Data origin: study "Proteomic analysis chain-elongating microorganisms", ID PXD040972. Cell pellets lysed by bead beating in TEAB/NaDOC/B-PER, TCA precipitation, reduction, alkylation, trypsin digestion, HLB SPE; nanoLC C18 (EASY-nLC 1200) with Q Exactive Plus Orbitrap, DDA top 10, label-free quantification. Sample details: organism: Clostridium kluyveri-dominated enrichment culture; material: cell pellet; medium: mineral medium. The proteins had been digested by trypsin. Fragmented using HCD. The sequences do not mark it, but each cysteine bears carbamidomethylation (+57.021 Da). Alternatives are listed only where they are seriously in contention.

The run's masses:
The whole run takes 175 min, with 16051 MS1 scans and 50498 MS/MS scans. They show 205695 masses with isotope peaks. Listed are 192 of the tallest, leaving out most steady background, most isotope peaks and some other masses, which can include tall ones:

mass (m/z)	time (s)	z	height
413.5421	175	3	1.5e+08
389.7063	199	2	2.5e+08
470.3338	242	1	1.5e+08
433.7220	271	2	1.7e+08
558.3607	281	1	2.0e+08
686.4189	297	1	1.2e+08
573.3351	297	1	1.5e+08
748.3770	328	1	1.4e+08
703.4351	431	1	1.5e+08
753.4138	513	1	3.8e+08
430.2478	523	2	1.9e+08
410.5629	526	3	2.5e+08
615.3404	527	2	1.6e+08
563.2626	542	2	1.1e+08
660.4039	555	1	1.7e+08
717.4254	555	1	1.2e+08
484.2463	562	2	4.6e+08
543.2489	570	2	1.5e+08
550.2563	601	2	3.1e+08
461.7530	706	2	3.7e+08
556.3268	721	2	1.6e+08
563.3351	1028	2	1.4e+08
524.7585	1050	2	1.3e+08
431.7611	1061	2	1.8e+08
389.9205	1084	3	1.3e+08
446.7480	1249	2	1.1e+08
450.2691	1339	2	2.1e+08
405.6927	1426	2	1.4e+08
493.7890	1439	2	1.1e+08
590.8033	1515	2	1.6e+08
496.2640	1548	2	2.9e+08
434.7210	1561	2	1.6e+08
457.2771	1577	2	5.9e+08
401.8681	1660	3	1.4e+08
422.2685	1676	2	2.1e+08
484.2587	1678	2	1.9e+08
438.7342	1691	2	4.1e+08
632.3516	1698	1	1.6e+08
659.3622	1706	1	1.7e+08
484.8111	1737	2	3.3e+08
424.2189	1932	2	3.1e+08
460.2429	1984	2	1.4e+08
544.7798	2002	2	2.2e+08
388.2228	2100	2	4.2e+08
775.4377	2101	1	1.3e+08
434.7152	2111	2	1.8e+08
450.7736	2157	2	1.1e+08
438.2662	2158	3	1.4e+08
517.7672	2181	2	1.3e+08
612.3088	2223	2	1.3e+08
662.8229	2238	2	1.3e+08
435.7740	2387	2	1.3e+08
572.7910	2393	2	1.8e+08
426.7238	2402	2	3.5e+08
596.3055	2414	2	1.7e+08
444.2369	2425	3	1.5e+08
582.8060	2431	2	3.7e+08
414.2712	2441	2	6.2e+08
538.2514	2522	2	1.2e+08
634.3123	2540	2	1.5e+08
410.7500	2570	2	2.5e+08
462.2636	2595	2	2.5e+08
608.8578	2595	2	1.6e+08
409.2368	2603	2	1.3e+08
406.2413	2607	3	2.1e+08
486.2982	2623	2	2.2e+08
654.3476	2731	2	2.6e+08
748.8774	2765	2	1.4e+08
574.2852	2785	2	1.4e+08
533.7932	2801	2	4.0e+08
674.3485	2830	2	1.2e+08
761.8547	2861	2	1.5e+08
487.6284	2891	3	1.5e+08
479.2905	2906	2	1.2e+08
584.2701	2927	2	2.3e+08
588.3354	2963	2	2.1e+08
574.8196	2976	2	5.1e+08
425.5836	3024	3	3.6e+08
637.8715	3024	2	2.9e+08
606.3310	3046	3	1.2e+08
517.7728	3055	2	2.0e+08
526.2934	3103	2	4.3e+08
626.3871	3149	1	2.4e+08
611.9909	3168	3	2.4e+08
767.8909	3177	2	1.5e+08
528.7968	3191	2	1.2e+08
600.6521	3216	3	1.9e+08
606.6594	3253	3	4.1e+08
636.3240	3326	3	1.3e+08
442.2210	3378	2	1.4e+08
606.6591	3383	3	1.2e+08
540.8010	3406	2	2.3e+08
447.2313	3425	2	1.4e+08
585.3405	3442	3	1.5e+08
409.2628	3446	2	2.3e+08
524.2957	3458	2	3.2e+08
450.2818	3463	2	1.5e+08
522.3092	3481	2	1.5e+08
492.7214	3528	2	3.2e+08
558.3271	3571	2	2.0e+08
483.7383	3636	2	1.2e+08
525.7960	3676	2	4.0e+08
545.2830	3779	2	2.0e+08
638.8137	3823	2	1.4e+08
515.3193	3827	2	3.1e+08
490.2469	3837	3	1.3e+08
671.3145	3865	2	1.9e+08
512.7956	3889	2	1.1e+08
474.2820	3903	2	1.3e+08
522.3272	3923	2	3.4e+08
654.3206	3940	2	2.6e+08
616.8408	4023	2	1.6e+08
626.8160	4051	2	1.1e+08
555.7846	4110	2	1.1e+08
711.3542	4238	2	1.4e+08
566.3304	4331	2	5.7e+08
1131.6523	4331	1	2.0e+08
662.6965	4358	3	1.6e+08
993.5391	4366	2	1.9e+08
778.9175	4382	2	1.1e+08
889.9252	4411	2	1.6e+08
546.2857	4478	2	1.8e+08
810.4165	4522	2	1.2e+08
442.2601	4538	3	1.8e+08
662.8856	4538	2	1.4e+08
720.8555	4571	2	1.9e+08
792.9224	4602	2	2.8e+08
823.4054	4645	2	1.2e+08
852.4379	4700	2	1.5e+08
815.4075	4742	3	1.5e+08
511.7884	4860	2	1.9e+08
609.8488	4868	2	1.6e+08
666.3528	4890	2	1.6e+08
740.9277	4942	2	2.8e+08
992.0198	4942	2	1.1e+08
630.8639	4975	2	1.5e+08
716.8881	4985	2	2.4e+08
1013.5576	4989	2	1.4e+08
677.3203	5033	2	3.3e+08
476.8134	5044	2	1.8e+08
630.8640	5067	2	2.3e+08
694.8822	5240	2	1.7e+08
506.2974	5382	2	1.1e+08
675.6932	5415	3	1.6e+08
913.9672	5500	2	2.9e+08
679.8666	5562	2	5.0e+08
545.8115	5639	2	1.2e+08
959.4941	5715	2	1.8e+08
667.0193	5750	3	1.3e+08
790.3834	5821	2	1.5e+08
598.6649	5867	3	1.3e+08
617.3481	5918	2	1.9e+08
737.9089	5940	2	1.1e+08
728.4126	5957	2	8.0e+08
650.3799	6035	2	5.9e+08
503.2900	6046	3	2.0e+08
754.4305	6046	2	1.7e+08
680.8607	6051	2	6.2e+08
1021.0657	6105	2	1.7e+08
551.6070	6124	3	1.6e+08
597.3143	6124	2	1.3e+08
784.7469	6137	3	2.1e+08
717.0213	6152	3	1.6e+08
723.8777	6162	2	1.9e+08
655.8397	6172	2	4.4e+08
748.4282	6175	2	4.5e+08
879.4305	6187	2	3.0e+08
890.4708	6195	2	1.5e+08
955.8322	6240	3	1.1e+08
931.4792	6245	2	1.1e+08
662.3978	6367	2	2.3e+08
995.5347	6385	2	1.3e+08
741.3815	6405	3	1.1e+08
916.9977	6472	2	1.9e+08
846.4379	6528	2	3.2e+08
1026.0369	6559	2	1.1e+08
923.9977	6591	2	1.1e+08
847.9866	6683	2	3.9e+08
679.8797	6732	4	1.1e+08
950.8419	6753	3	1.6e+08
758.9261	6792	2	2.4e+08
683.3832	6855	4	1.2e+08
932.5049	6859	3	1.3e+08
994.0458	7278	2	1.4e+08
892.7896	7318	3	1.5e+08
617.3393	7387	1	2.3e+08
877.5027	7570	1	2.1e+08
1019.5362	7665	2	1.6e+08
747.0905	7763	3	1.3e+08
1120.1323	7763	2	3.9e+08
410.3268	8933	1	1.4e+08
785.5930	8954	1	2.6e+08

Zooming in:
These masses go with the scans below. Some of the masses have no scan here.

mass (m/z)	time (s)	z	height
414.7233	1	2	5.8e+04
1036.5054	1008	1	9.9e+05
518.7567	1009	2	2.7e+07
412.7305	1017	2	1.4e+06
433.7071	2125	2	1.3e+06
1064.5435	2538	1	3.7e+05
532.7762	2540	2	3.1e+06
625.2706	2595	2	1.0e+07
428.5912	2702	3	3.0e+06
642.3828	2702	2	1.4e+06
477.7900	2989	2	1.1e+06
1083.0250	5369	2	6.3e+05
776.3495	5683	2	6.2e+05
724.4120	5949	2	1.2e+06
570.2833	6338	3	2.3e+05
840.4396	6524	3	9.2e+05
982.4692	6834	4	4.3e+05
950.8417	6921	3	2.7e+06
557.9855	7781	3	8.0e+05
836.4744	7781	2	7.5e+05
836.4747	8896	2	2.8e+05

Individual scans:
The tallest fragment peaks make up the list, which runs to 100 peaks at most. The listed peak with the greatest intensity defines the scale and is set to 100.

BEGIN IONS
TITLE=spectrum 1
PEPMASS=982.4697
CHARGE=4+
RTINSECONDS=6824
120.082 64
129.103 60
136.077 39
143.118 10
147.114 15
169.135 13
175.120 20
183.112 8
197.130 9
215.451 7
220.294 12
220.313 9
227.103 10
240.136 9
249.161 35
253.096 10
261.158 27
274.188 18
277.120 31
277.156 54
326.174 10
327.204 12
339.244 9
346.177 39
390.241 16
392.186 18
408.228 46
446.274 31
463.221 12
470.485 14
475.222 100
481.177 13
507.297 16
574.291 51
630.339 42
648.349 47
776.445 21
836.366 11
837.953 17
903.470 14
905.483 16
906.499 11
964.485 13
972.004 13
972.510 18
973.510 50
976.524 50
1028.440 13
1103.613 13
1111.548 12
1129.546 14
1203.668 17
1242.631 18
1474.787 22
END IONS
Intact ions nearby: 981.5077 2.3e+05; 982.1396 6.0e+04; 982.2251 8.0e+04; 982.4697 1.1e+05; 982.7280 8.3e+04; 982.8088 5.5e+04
Potential peptides:
1) IYDAMLHDGLIDSFNNYHMGITAENIAEKW(+15.99)GITR isolated at M+2 (90%)
Labelled peaks: 120.082 = imm(F) | 136.077 = imm(Y) | 175.120 = y1 | 249.161 = a2 | 253.096 = int(HD) | 277.156 = b2 | 326.174 = y8+++ | 392.186 = b3 | 446.274 = y4 | 463.221 = b4 | 481.177 = int(YDAM) | 630.339 = y5-H2O | 648.349 = y5 | 776.445 = y6 | 837.953 = y15++ | 903.470 = y16++ | 905.483 = y7 | 972.004 = y17++ | 972.510 = y17++ isotope | 976.524 = y8 | 1111.548 = b10-H2O | 1129.546 = b10 | 1203.668 = y10 | 1242.631 = b11

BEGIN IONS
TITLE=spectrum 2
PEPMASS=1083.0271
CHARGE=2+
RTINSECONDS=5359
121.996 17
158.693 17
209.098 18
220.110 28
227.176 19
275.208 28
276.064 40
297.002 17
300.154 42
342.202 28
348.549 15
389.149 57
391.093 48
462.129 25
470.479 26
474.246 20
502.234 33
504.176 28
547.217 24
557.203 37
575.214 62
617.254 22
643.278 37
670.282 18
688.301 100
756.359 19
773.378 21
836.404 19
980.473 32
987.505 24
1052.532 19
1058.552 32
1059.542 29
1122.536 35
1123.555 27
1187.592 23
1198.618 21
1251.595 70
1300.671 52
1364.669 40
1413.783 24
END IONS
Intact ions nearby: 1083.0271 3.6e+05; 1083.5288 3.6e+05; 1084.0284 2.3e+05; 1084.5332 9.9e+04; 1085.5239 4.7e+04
Potential peptides:
1) LADCDLIIEAASEDM(+15.99)NIKK (90%)
Labelled peaks: 275.208 = y2 | 300.154 = b3 | 342.202 = int(DLI) | 389.149 = int(CDL) | 391.093 = int(DCD) | 462.129 = int(ADCD) | 502.234 = int(CDLI) | 504.176 = int(DCDL) | 547.217 = a5 | 557.203 = b5-H2O | 575.214 = b5 | 670.282 = b6-H2O | 688.301 = b6 | 980.473 = y8 | 987.505 = y9-CH4SO | 1058.552 = y10-CH4SO | 1122.536 = y10 | 1187.592 = y11-CH4SO | 1251.595 = y11 | 1300.671 = y12-CH4SO | 1364.669 = y12

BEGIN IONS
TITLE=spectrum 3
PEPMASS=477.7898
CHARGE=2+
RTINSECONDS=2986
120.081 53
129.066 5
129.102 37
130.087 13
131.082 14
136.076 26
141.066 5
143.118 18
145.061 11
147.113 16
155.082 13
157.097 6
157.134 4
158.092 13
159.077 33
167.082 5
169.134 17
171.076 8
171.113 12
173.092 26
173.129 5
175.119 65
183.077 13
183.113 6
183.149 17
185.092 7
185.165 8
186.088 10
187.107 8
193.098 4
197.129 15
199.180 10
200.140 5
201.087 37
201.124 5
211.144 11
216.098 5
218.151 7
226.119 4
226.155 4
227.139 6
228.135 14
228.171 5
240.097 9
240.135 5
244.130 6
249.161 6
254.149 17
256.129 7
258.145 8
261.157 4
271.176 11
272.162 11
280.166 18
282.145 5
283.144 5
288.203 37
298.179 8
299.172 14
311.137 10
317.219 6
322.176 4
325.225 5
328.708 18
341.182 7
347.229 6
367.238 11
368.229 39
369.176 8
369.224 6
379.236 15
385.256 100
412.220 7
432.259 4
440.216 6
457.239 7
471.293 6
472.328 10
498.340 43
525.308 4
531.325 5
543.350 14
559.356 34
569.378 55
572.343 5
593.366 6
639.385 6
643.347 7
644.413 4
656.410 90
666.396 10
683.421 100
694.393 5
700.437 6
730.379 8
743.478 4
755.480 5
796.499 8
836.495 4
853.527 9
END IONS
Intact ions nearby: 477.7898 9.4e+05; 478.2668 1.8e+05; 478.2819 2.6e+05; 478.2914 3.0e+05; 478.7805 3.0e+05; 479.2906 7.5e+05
Potential peptides:
1) TGLNAIPIR (99%)
Labelled peaks: 131.082 = a2 | 141.066 = b2-H2O | 143.118 = int(GL-CO) | 158.092 = y1-NH3 | 159.077 = b2 | 171.113 = int(GL) | 175.119 = y1 | 183.149 = int(IP-CO) | 186.088 = int(NA) | 200.140 = int(LN-CO) | 211.144 = int(IP) | 228.135 = int(LN) | 254.149 = b3-H2O | 271.176 = y2-NH3 | 272.162 = b3 | 288.203 = y2 | 299.172 = int(LNA) | 368.229 = y3-NH3 | 369.176 = b4-NH3 | 385.256 = y3 | 440.216 = b5-NH3 | 457.239 = b5 | 498.340 = y4 | 569.378 = y5 | 666.396 = y6-NH3 | 683.421 = y6 | 796.499 = y7 | 836.495 = y8-NH3 | 853.527 = y8

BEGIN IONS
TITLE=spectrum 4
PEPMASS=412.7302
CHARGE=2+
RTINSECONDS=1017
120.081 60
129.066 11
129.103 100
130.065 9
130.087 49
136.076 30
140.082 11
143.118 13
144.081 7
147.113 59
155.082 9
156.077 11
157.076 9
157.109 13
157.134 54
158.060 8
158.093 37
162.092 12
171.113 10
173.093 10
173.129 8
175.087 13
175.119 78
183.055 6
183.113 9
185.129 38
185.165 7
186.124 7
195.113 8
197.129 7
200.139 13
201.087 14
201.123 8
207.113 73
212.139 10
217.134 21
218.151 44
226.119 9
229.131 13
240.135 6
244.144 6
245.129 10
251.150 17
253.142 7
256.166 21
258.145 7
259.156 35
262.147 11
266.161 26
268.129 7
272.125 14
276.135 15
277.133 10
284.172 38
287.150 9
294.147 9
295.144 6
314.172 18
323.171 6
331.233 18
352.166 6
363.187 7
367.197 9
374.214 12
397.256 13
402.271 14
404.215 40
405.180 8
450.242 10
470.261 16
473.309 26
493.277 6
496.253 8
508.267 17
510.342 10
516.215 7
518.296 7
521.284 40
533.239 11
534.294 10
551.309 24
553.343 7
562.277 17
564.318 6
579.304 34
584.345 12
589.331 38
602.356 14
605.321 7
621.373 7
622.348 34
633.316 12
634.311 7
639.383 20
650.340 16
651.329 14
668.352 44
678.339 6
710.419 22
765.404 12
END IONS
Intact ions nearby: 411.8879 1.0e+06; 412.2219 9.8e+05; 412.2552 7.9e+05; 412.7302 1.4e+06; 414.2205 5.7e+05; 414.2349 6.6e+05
Potential peptides:
1) RFFGAAR (95%)
Labelled peaks: 120.081 = imm(F) | 157.109 = y1-H2O | 158.093 = y1-NH3 | 175.119 = y1 | 229.131 = y2-NH3 | 276.135 = int(FGA) | 287.150 = b2-NH3 | 352.166 = int(FFG) | 374.214 = y4 | 404.215 = precursor-NH3++ | 508.267 = b4 | 521.284 = y5 | 551.309 = a5 | 562.277 = b5-NH3 | 579.304 = b5 | 622.348 = a6 | 633.316 = b6-NH3 | 650.340 = b6 | 651.329 = y6-NH3 | 668.352 = y6

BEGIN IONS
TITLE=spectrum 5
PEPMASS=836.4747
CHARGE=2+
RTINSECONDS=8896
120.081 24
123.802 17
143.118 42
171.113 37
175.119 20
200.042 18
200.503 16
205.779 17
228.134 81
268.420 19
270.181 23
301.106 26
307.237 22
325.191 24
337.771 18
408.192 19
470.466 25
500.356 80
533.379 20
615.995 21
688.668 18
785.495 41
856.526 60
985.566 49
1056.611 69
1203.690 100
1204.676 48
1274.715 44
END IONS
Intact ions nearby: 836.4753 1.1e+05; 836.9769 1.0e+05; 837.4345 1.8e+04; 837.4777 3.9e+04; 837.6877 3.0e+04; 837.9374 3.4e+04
Potential peptides:
1) GIVQAFAEAGIDVIIR (99%)
Labelled peaks: 120.081 = imm(F) | 143.118 = a2 | 171.113 = b2 | 175.119 = y1 | 228.134 = int(VQ) | 270.181 = b3 | 500.356 = y4 | 785.495 = y7 | 856.526 = y8 | 985.566 = y9 | 1056.611 = y10 | 1203.690 = y11 | 1274.715 = y12

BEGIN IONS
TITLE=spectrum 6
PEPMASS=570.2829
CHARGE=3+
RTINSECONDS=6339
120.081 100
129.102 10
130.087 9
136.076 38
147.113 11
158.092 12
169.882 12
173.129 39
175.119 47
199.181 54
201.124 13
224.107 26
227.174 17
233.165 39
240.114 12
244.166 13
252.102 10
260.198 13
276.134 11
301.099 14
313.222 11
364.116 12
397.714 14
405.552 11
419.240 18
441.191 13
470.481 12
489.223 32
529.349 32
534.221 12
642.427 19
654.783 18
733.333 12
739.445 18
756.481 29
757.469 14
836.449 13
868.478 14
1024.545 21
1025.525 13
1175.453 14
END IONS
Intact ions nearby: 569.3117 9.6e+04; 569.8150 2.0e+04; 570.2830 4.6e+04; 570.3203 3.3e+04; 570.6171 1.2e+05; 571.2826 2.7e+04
Potential peptides: no peptide assigned

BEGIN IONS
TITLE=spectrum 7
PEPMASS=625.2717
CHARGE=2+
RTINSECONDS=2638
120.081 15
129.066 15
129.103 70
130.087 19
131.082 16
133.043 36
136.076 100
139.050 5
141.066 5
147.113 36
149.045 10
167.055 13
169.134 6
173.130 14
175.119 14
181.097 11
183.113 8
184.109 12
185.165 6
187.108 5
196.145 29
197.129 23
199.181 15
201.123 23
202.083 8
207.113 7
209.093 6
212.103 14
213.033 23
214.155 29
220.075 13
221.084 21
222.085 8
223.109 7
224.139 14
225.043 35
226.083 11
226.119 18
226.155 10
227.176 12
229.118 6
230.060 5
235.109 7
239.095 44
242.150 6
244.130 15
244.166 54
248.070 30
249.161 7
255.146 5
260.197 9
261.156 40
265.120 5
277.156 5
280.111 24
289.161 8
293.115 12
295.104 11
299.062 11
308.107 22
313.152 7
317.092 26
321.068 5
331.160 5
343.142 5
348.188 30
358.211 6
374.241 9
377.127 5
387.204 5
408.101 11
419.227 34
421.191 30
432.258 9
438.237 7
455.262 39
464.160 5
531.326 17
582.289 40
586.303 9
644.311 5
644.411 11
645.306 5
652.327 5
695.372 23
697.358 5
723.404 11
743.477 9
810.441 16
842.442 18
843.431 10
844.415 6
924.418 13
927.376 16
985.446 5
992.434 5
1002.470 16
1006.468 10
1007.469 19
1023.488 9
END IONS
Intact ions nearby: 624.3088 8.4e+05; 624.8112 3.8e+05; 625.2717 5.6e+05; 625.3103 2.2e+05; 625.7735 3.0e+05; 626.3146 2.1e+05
Potential peptides:
1) SCCFLYASNK (99%)
Labelled peaks: 120.081 = imm(F) | 129.103 = y1-H2O | 130.087 = y1-NH3 | 133.043 = imm(C(cam)) | 136.076 = imm(Y) | 147.113 = y1 | 220.075 = a2 | 230.060 = b2-H2O | 244.130 = y2-NH3 | 248.070 = b2 | 261.156 = y2 | 331.160 = y3-NH3 | 348.188 = y3 | 408.101 = b3 | 419.227 = y4 | 421.191 = int(CFL) | 582.289 = y5 | 695.372 = y6 | 842.442 = y7 | 985.446 = y8-NH3 | 1002.470 = y8

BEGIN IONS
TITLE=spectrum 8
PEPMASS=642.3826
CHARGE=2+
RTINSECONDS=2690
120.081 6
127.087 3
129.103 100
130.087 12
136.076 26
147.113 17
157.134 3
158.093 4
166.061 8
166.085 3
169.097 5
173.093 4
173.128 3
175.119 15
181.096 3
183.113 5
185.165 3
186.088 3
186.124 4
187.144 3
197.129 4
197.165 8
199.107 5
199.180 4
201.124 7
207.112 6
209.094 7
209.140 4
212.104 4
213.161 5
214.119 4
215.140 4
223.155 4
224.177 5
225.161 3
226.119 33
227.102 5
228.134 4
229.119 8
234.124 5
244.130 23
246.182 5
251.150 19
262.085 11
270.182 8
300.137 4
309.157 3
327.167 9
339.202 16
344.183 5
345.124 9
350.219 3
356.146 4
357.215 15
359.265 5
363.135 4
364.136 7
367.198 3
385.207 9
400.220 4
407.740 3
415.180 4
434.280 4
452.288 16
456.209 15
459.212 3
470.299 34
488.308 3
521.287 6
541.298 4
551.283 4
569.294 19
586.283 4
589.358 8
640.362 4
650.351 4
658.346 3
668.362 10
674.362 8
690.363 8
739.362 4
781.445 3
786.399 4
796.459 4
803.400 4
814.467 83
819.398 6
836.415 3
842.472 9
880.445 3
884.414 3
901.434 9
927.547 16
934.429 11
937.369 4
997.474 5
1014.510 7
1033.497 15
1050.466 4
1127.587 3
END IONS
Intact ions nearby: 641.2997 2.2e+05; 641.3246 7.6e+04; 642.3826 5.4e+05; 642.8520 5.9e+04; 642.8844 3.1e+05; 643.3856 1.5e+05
Potential peptides:
1) IDKLPQTELVK (99%)
Labelled peaks: 129.103 = y1-H2O | 130.087 = y1-NH3 | 147.113 = y1 | 201.124 = a2 | 229.119 = b2 | 246.182 = y2 | 309.157 = int(PQT-H2O) | 327.167 = int(PQT) | 339.202 = b3-H2O | 344.183 = int(TEL) | 357.215 = b3 | 359.265 = y3 | 407.740 = y7++ | 452.288 = b4-H2O | 456.209 = int(PQTE) | 470.299 = b4 | 488.308 = y4 | 569.294 = int(PQTEL) | 589.358 = y5 | 668.362 = int(PQTELV) | 796.459 = b7 | 814.467 = y7 | 927.547 = y8

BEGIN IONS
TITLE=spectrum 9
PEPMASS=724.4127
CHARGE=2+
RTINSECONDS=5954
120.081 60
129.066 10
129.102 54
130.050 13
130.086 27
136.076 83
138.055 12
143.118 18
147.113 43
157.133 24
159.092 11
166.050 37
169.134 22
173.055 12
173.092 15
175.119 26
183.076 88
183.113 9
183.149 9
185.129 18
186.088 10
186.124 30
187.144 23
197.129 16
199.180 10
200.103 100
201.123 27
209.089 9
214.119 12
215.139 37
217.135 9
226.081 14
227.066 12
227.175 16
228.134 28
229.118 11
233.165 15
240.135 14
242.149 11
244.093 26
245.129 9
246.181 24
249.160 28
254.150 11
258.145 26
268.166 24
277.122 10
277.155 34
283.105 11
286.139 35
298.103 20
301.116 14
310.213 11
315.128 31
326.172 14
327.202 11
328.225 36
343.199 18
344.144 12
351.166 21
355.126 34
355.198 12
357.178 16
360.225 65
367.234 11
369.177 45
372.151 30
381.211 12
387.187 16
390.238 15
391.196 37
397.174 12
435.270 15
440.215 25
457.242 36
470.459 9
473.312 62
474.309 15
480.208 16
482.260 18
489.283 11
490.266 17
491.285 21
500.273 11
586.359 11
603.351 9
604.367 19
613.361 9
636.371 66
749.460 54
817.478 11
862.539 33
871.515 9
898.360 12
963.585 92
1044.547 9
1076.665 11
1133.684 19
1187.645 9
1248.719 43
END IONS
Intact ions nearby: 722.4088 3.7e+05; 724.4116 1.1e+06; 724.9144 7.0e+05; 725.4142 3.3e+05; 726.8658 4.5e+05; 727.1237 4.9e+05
Potential peptides:
1) AQDGITIIYLNVK (99%)
Labelled peaks: 129.102 = y1-H2O | 130.086 = y1-NH3 | 136.076 = imm(Y) | 147.113 = y1 | 183.076 = b2-NH3 | 200.103 = b2 | 246.181 = y2 | 286.139 = int(DGI) | 298.103 = b3-NH3 | 301.116 = int(QDG) | 310.213 = int(ITI-H2O) | 315.128 = b3 | 327.202 = int(LNV) | 328.225 = int(ITI) | 343.199 = y3-NH3 | 355.126 = b4-NH3 | 360.225 = y3 | 372.151 = b4 | 387.187 = int(DGIT) | 390.238 = int(IIY) | 391.196 = int(YLN) | 473.312 = y4 | 490.266 = int(YLNV) | 491.285 = int(TIIY) | 636.371 = y5 | 749.460 = y6 | 862.539 = y7 | 963.585 = y8 | 1076.665 = y9 | 1133.684 = y10 | 1248.719 = y11

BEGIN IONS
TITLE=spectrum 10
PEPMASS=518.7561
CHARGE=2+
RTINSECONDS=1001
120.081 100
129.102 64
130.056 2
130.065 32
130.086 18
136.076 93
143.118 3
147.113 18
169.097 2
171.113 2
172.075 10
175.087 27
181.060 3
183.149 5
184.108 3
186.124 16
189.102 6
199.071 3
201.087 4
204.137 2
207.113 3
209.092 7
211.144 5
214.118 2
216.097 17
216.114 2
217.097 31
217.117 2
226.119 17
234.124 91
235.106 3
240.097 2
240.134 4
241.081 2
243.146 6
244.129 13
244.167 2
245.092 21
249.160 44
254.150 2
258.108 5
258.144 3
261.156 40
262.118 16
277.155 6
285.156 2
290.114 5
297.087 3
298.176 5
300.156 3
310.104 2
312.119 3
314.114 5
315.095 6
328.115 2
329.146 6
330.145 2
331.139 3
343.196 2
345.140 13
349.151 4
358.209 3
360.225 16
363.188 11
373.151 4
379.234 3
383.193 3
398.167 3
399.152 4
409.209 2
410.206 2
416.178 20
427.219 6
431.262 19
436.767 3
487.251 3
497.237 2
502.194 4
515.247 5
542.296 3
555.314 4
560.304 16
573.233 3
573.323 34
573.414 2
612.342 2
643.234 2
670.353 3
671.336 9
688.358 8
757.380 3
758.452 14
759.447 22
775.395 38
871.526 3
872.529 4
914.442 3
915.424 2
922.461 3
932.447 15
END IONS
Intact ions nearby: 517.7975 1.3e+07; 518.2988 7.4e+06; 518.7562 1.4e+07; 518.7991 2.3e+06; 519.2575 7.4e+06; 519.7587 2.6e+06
Potential peptides:
1) NFSQEAVNK (99%)
Labelled peaks: 120.081 = imm(F) | 129.102 = y1-H2O | 130.086 = y1-NH3 | 147.113 = y1 | 234.124 = a2 | 243.146 = y2-H2O | 244.129 = y2-NH3 | 245.092 = b2-NH3 | 261.156 = y2 | 262.118 = b2 | 285.156 = int(AVN) | 300.156 = int(EAV) | 329.146 = int(QEA) | 331.139 = b3-H2O | 343.196 = y3-NH3 | 345.140 = int(SQE) | 349.151 = b3 | 360.225 = y3 | 416.178 = int(SQEA) | 431.262 = y4 | 542.296 = y5-H2O | 560.304 = y5 | 670.353 = y6-H2O | 671.336 = y6-NH3 | 688.358 = y6 | 757.380 = y7-H2O | 775.395 = y7 | 922.461 = y8

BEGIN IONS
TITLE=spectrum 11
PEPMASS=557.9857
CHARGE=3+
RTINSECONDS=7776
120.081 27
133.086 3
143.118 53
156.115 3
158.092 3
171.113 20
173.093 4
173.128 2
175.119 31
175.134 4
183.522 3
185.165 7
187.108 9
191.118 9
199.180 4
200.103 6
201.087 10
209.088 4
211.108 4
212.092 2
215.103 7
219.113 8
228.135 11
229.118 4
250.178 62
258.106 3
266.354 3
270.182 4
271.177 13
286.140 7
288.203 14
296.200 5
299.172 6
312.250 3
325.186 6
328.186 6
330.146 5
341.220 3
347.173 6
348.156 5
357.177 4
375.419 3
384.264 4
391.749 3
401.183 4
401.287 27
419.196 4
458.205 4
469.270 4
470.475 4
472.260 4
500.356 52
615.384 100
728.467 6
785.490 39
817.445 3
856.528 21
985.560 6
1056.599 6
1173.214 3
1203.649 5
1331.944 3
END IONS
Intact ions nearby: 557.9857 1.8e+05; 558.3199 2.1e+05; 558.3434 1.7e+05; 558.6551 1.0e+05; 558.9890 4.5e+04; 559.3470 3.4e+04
The same neutral mass as scan 5, in a different charge state, but 19 min earlier. The peaks in common include that scan's b2, b3, y1, y4, y7, y8, y9 and y10.
Potential peptides:
1) GIVQAFAEAGIDVIIR (99%)
Labelled peaks: 120.081 = imm(F) | 143.118 = a2 | 158.092 = y1-NH3 | 171.113 = b2 | 173.093 = int(AE-CO) | 175.119 = y1 | 187.108 = int(DV-CO) | 191.118 = int(AF-CO) | 200.103 = int(QA) | 201.087 = int(AE) | 215.103 = int(DV) | 219.113 = int(AF) | 228.135 = int(VQ) | 229.118 = int(ID) | 270.182 = b3 | 271.177 = y2-NH3 | 286.140 = int(GID) | 288.203 = y2 | 299.172 = int(VQA) | 328.186 = int(IDV) | 330.146 = int(FAE-H2O) | 341.220 = int(IVQ) | 347.173 = int(QAF) | 348.156 = int(FAE) | 357.177 = int(AGID) | 384.264 = y3-NH3 | 401.287 = y3 | 419.196 = int(AFAE) | 500.356 = y4 | 615.384 = y5 | 728.467 = y6 | 785.490 = y7 | 856.528 = y8 | 985.560 = y9 | 1056.599 = y10

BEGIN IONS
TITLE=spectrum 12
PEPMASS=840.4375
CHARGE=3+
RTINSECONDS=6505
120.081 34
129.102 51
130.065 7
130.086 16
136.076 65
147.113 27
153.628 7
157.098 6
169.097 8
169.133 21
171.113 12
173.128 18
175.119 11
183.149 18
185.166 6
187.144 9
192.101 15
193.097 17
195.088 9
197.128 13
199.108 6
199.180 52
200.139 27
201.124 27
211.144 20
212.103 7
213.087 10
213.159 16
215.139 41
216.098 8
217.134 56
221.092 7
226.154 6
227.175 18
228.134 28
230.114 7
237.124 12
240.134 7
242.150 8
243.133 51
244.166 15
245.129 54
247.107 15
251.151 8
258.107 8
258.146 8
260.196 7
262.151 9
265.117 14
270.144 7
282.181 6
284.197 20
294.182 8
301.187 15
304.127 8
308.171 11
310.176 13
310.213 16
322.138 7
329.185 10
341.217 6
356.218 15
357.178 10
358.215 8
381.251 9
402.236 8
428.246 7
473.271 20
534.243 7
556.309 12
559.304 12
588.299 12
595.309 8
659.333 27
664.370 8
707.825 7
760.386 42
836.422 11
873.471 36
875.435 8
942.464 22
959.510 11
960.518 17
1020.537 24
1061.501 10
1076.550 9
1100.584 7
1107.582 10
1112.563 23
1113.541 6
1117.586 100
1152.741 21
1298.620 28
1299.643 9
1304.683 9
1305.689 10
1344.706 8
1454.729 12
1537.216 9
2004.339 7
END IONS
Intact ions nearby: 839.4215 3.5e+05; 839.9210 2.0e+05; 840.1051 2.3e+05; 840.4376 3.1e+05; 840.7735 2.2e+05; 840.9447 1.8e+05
Potential peptides:
1) IELSSSTQTNINLPFITADATGPK isolated at M+1 (90%)
Labelled peaks: 120.081 = imm(F) | 129.102 = y1-H2O | 130.086 = y1-NH3 | 147.113 = y1 | 212.103 = int(ATG-H2O) | 215.139 = a2 | 226.154 = y2-H2O | 228.134 = y5-H2O++ | 230.114 = int(ATG) | 243.133 = b2 | 244.166 = y2 | 258.107 = int(ADA) | 301.187 = y3 | 341.217 = int(INL) | 356.218 = b3 | 358.215 = int(LPF) | 402.236 = y4 | 473.271 = y5 | 559.304 = y11++ | 588.299 = y6 | 659.333 = y7 | 760.386 = y8 | 873.471 = y9 | 1020.537 = y10 | 1061.501 = b10 | 1117.586 = y11 | 1344.706 = y13

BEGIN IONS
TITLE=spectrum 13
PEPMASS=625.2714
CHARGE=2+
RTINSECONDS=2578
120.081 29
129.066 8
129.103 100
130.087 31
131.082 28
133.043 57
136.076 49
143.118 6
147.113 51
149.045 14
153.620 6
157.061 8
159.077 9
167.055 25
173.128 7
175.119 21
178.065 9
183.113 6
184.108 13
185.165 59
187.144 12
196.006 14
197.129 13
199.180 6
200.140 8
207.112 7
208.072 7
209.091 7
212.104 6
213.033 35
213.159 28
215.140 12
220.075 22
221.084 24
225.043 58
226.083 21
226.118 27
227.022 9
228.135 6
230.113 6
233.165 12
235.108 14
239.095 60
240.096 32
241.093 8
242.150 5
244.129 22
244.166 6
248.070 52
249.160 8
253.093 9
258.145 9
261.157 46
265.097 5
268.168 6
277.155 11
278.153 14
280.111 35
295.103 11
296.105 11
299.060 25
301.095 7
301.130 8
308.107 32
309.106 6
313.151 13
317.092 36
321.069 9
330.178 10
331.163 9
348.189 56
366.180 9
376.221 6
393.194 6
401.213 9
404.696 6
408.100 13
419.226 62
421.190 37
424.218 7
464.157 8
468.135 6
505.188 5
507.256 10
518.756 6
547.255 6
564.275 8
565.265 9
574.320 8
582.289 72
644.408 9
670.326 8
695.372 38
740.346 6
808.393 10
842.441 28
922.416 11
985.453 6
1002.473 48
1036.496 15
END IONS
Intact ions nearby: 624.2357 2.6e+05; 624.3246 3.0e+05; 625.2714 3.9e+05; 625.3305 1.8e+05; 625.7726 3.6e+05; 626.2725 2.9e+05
Same precursor as scan 7. The peaks in common include scan 7's y1, y2, y3, y4, y5, y6, y7 and y8.
Potential peptides:
1) SCCFLYASNK (99%)
Labelled peaks: 120.081 = imm(F) | 129.103 = y1-H2O | 130.087 = y1-NH3 | 133.043 = imm(C(cam)) | 136.076 = imm(Y) | 147.113 = y1 | 220.075 = a2 | 244.129 = y2-NH3 | 248.070 = b2 | 261.157 = y2 | 330.178 = y3-H2O | 331.163 = y3-NH3 | 348.189 = y3 | 401.213 = y4-H2O | 408.100 = b3 | 419.226 = y4 | 421.190 = int(CFL) | 468.135 = int(CCF) | 564.275 = y5-H2O | 565.265 = y5-NH3 | 582.289 = y5 | 695.372 = y6 | 842.441 = y7 | 985.453 = y8-NH3 | 1002.473 = y8

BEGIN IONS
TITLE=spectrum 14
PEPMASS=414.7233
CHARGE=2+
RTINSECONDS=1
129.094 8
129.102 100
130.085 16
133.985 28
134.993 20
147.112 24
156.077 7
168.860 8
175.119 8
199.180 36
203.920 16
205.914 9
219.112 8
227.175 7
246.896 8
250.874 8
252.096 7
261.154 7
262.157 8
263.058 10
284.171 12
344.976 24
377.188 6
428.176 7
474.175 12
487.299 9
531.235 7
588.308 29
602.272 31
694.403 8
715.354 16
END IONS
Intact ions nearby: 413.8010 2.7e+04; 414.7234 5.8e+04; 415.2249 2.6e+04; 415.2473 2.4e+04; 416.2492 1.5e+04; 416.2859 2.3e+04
Potential peptides:
1) ILASCHK (90%)
Labelled peaks: 129.102 = y1-H2O | 130.085 = y1-NH3 | 147.112 = y1 | 199.180 = a2 | 227.175 = b2 | 284.171 = y2 | 531.235 = y4 | 602.272 = y5 | 715.354 = y6

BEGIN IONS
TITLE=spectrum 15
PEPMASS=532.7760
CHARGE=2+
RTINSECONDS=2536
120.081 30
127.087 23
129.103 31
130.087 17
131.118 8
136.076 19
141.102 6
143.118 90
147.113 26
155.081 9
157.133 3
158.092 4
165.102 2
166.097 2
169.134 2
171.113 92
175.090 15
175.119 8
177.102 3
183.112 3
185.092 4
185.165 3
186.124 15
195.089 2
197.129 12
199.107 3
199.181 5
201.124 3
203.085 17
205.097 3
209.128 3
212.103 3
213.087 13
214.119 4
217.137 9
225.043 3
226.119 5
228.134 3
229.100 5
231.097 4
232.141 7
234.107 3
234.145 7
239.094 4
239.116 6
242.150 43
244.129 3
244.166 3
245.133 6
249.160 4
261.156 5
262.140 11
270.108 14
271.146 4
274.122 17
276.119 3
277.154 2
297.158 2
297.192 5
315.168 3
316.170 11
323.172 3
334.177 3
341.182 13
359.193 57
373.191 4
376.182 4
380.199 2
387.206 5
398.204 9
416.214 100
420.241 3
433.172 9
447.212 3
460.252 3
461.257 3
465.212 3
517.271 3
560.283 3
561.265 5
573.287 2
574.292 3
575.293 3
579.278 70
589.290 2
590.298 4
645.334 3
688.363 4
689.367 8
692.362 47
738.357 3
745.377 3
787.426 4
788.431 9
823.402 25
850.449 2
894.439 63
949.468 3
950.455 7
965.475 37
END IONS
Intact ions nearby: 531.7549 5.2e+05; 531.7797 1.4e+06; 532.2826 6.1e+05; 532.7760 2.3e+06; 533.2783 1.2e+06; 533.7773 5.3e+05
Potential peptides:
1) VAAM(+15.99)LFGPDK (85%)
2) VAAMLFGP(+15.99)DK (10%)
Positional isomers that this scan does not fully resolve.
Labelled peaks, taking the likeliest candidate: 120.081 = imm(F) | 127.087 = int(GP-CO) | 129.103 = y1-H2O | 130.087 = y1-NH3 | 143.118 = a2 | 147.113 = y1 | 155.081 = int(GP) | 171.113 = b2 | 177.102 = int(FG-CO) | 185.092 = int(PD-CO) | 205.097 = int(FG) | 213.087 = int(PD) | 242.150 = b3 | 244.129 = y2-H2O | 262.140 = y2 | 270.108 = int(GPD) | 341.182 = y3-H2O | 359.193 = y3 | 398.204 = y4-H2O | 416.214 = y4 | 823.402 = y7 | 894.439 = y8 | 965.475 = y9

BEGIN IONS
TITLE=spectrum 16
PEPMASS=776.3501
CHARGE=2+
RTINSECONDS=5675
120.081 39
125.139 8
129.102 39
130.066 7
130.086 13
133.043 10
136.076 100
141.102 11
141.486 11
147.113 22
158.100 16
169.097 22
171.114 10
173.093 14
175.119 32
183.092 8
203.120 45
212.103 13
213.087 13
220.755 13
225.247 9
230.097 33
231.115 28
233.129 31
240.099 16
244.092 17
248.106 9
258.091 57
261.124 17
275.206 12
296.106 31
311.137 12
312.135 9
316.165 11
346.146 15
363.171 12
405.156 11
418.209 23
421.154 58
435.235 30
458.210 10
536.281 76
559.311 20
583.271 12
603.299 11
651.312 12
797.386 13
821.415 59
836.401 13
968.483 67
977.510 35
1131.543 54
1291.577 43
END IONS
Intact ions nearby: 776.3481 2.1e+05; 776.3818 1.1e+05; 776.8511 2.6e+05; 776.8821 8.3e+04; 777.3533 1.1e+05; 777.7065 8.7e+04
Potential peptides:
1) YPCYFGIDTPYR (99%)
Labelled peaks: 120.081 = imm(F) | 133.043 = imm(C(cam)) | 136.076 = imm(Y) | 171.114 = int(GI) | 175.119 = y1 | 230.097 = int(PC-CO) | 233.129 = a2 | 258.091 = int(PC) | 261.124 = b2 | 311.137 = int(YF) | 418.209 = y3-NH3 | 421.154 = b3 | 435.235 = y3 | 536.281 = y4 | 651.312 = y5 | 821.415 = y7 | 968.483 = y8 | 1131.543 = y9 | 1291.577 = y10

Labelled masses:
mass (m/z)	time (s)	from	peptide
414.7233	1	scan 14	ILASCHK
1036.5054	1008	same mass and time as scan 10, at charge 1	NFSQEAVNK
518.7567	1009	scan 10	NFSQEAVNK
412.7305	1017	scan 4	RFFGAAR
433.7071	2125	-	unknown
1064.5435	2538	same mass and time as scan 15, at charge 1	VAAM(+15.99)LFGPDK (site uncertain)
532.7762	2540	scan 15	VAAM(+15.99)LFGPDK (site uncertain)
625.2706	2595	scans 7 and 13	SCCFLYASNK
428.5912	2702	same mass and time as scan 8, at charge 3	IDKLPQTELVK
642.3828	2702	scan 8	IDKLPQTELVK
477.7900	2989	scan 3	TGLNAIPIR
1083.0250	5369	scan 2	LADCDLIIEAASEDM(+15.99)NIKK
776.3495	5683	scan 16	YPCYFGIDTPYR
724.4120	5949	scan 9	AQDGITIIYLNVK
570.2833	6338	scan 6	unknown
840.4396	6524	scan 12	IELSSSTQTNINLPFITADATGPK isolated at M+1
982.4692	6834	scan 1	IYDAMLHDGLIDSFNNYHMGITAENIAEKW(+15.99)GITR isolated at M+2
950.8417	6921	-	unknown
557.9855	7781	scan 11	GIVQAFAEAGIDVIIR
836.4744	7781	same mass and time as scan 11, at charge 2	GIVQAFAEAGIDVIIR
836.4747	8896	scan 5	GIVQAFAEAGIDVIIR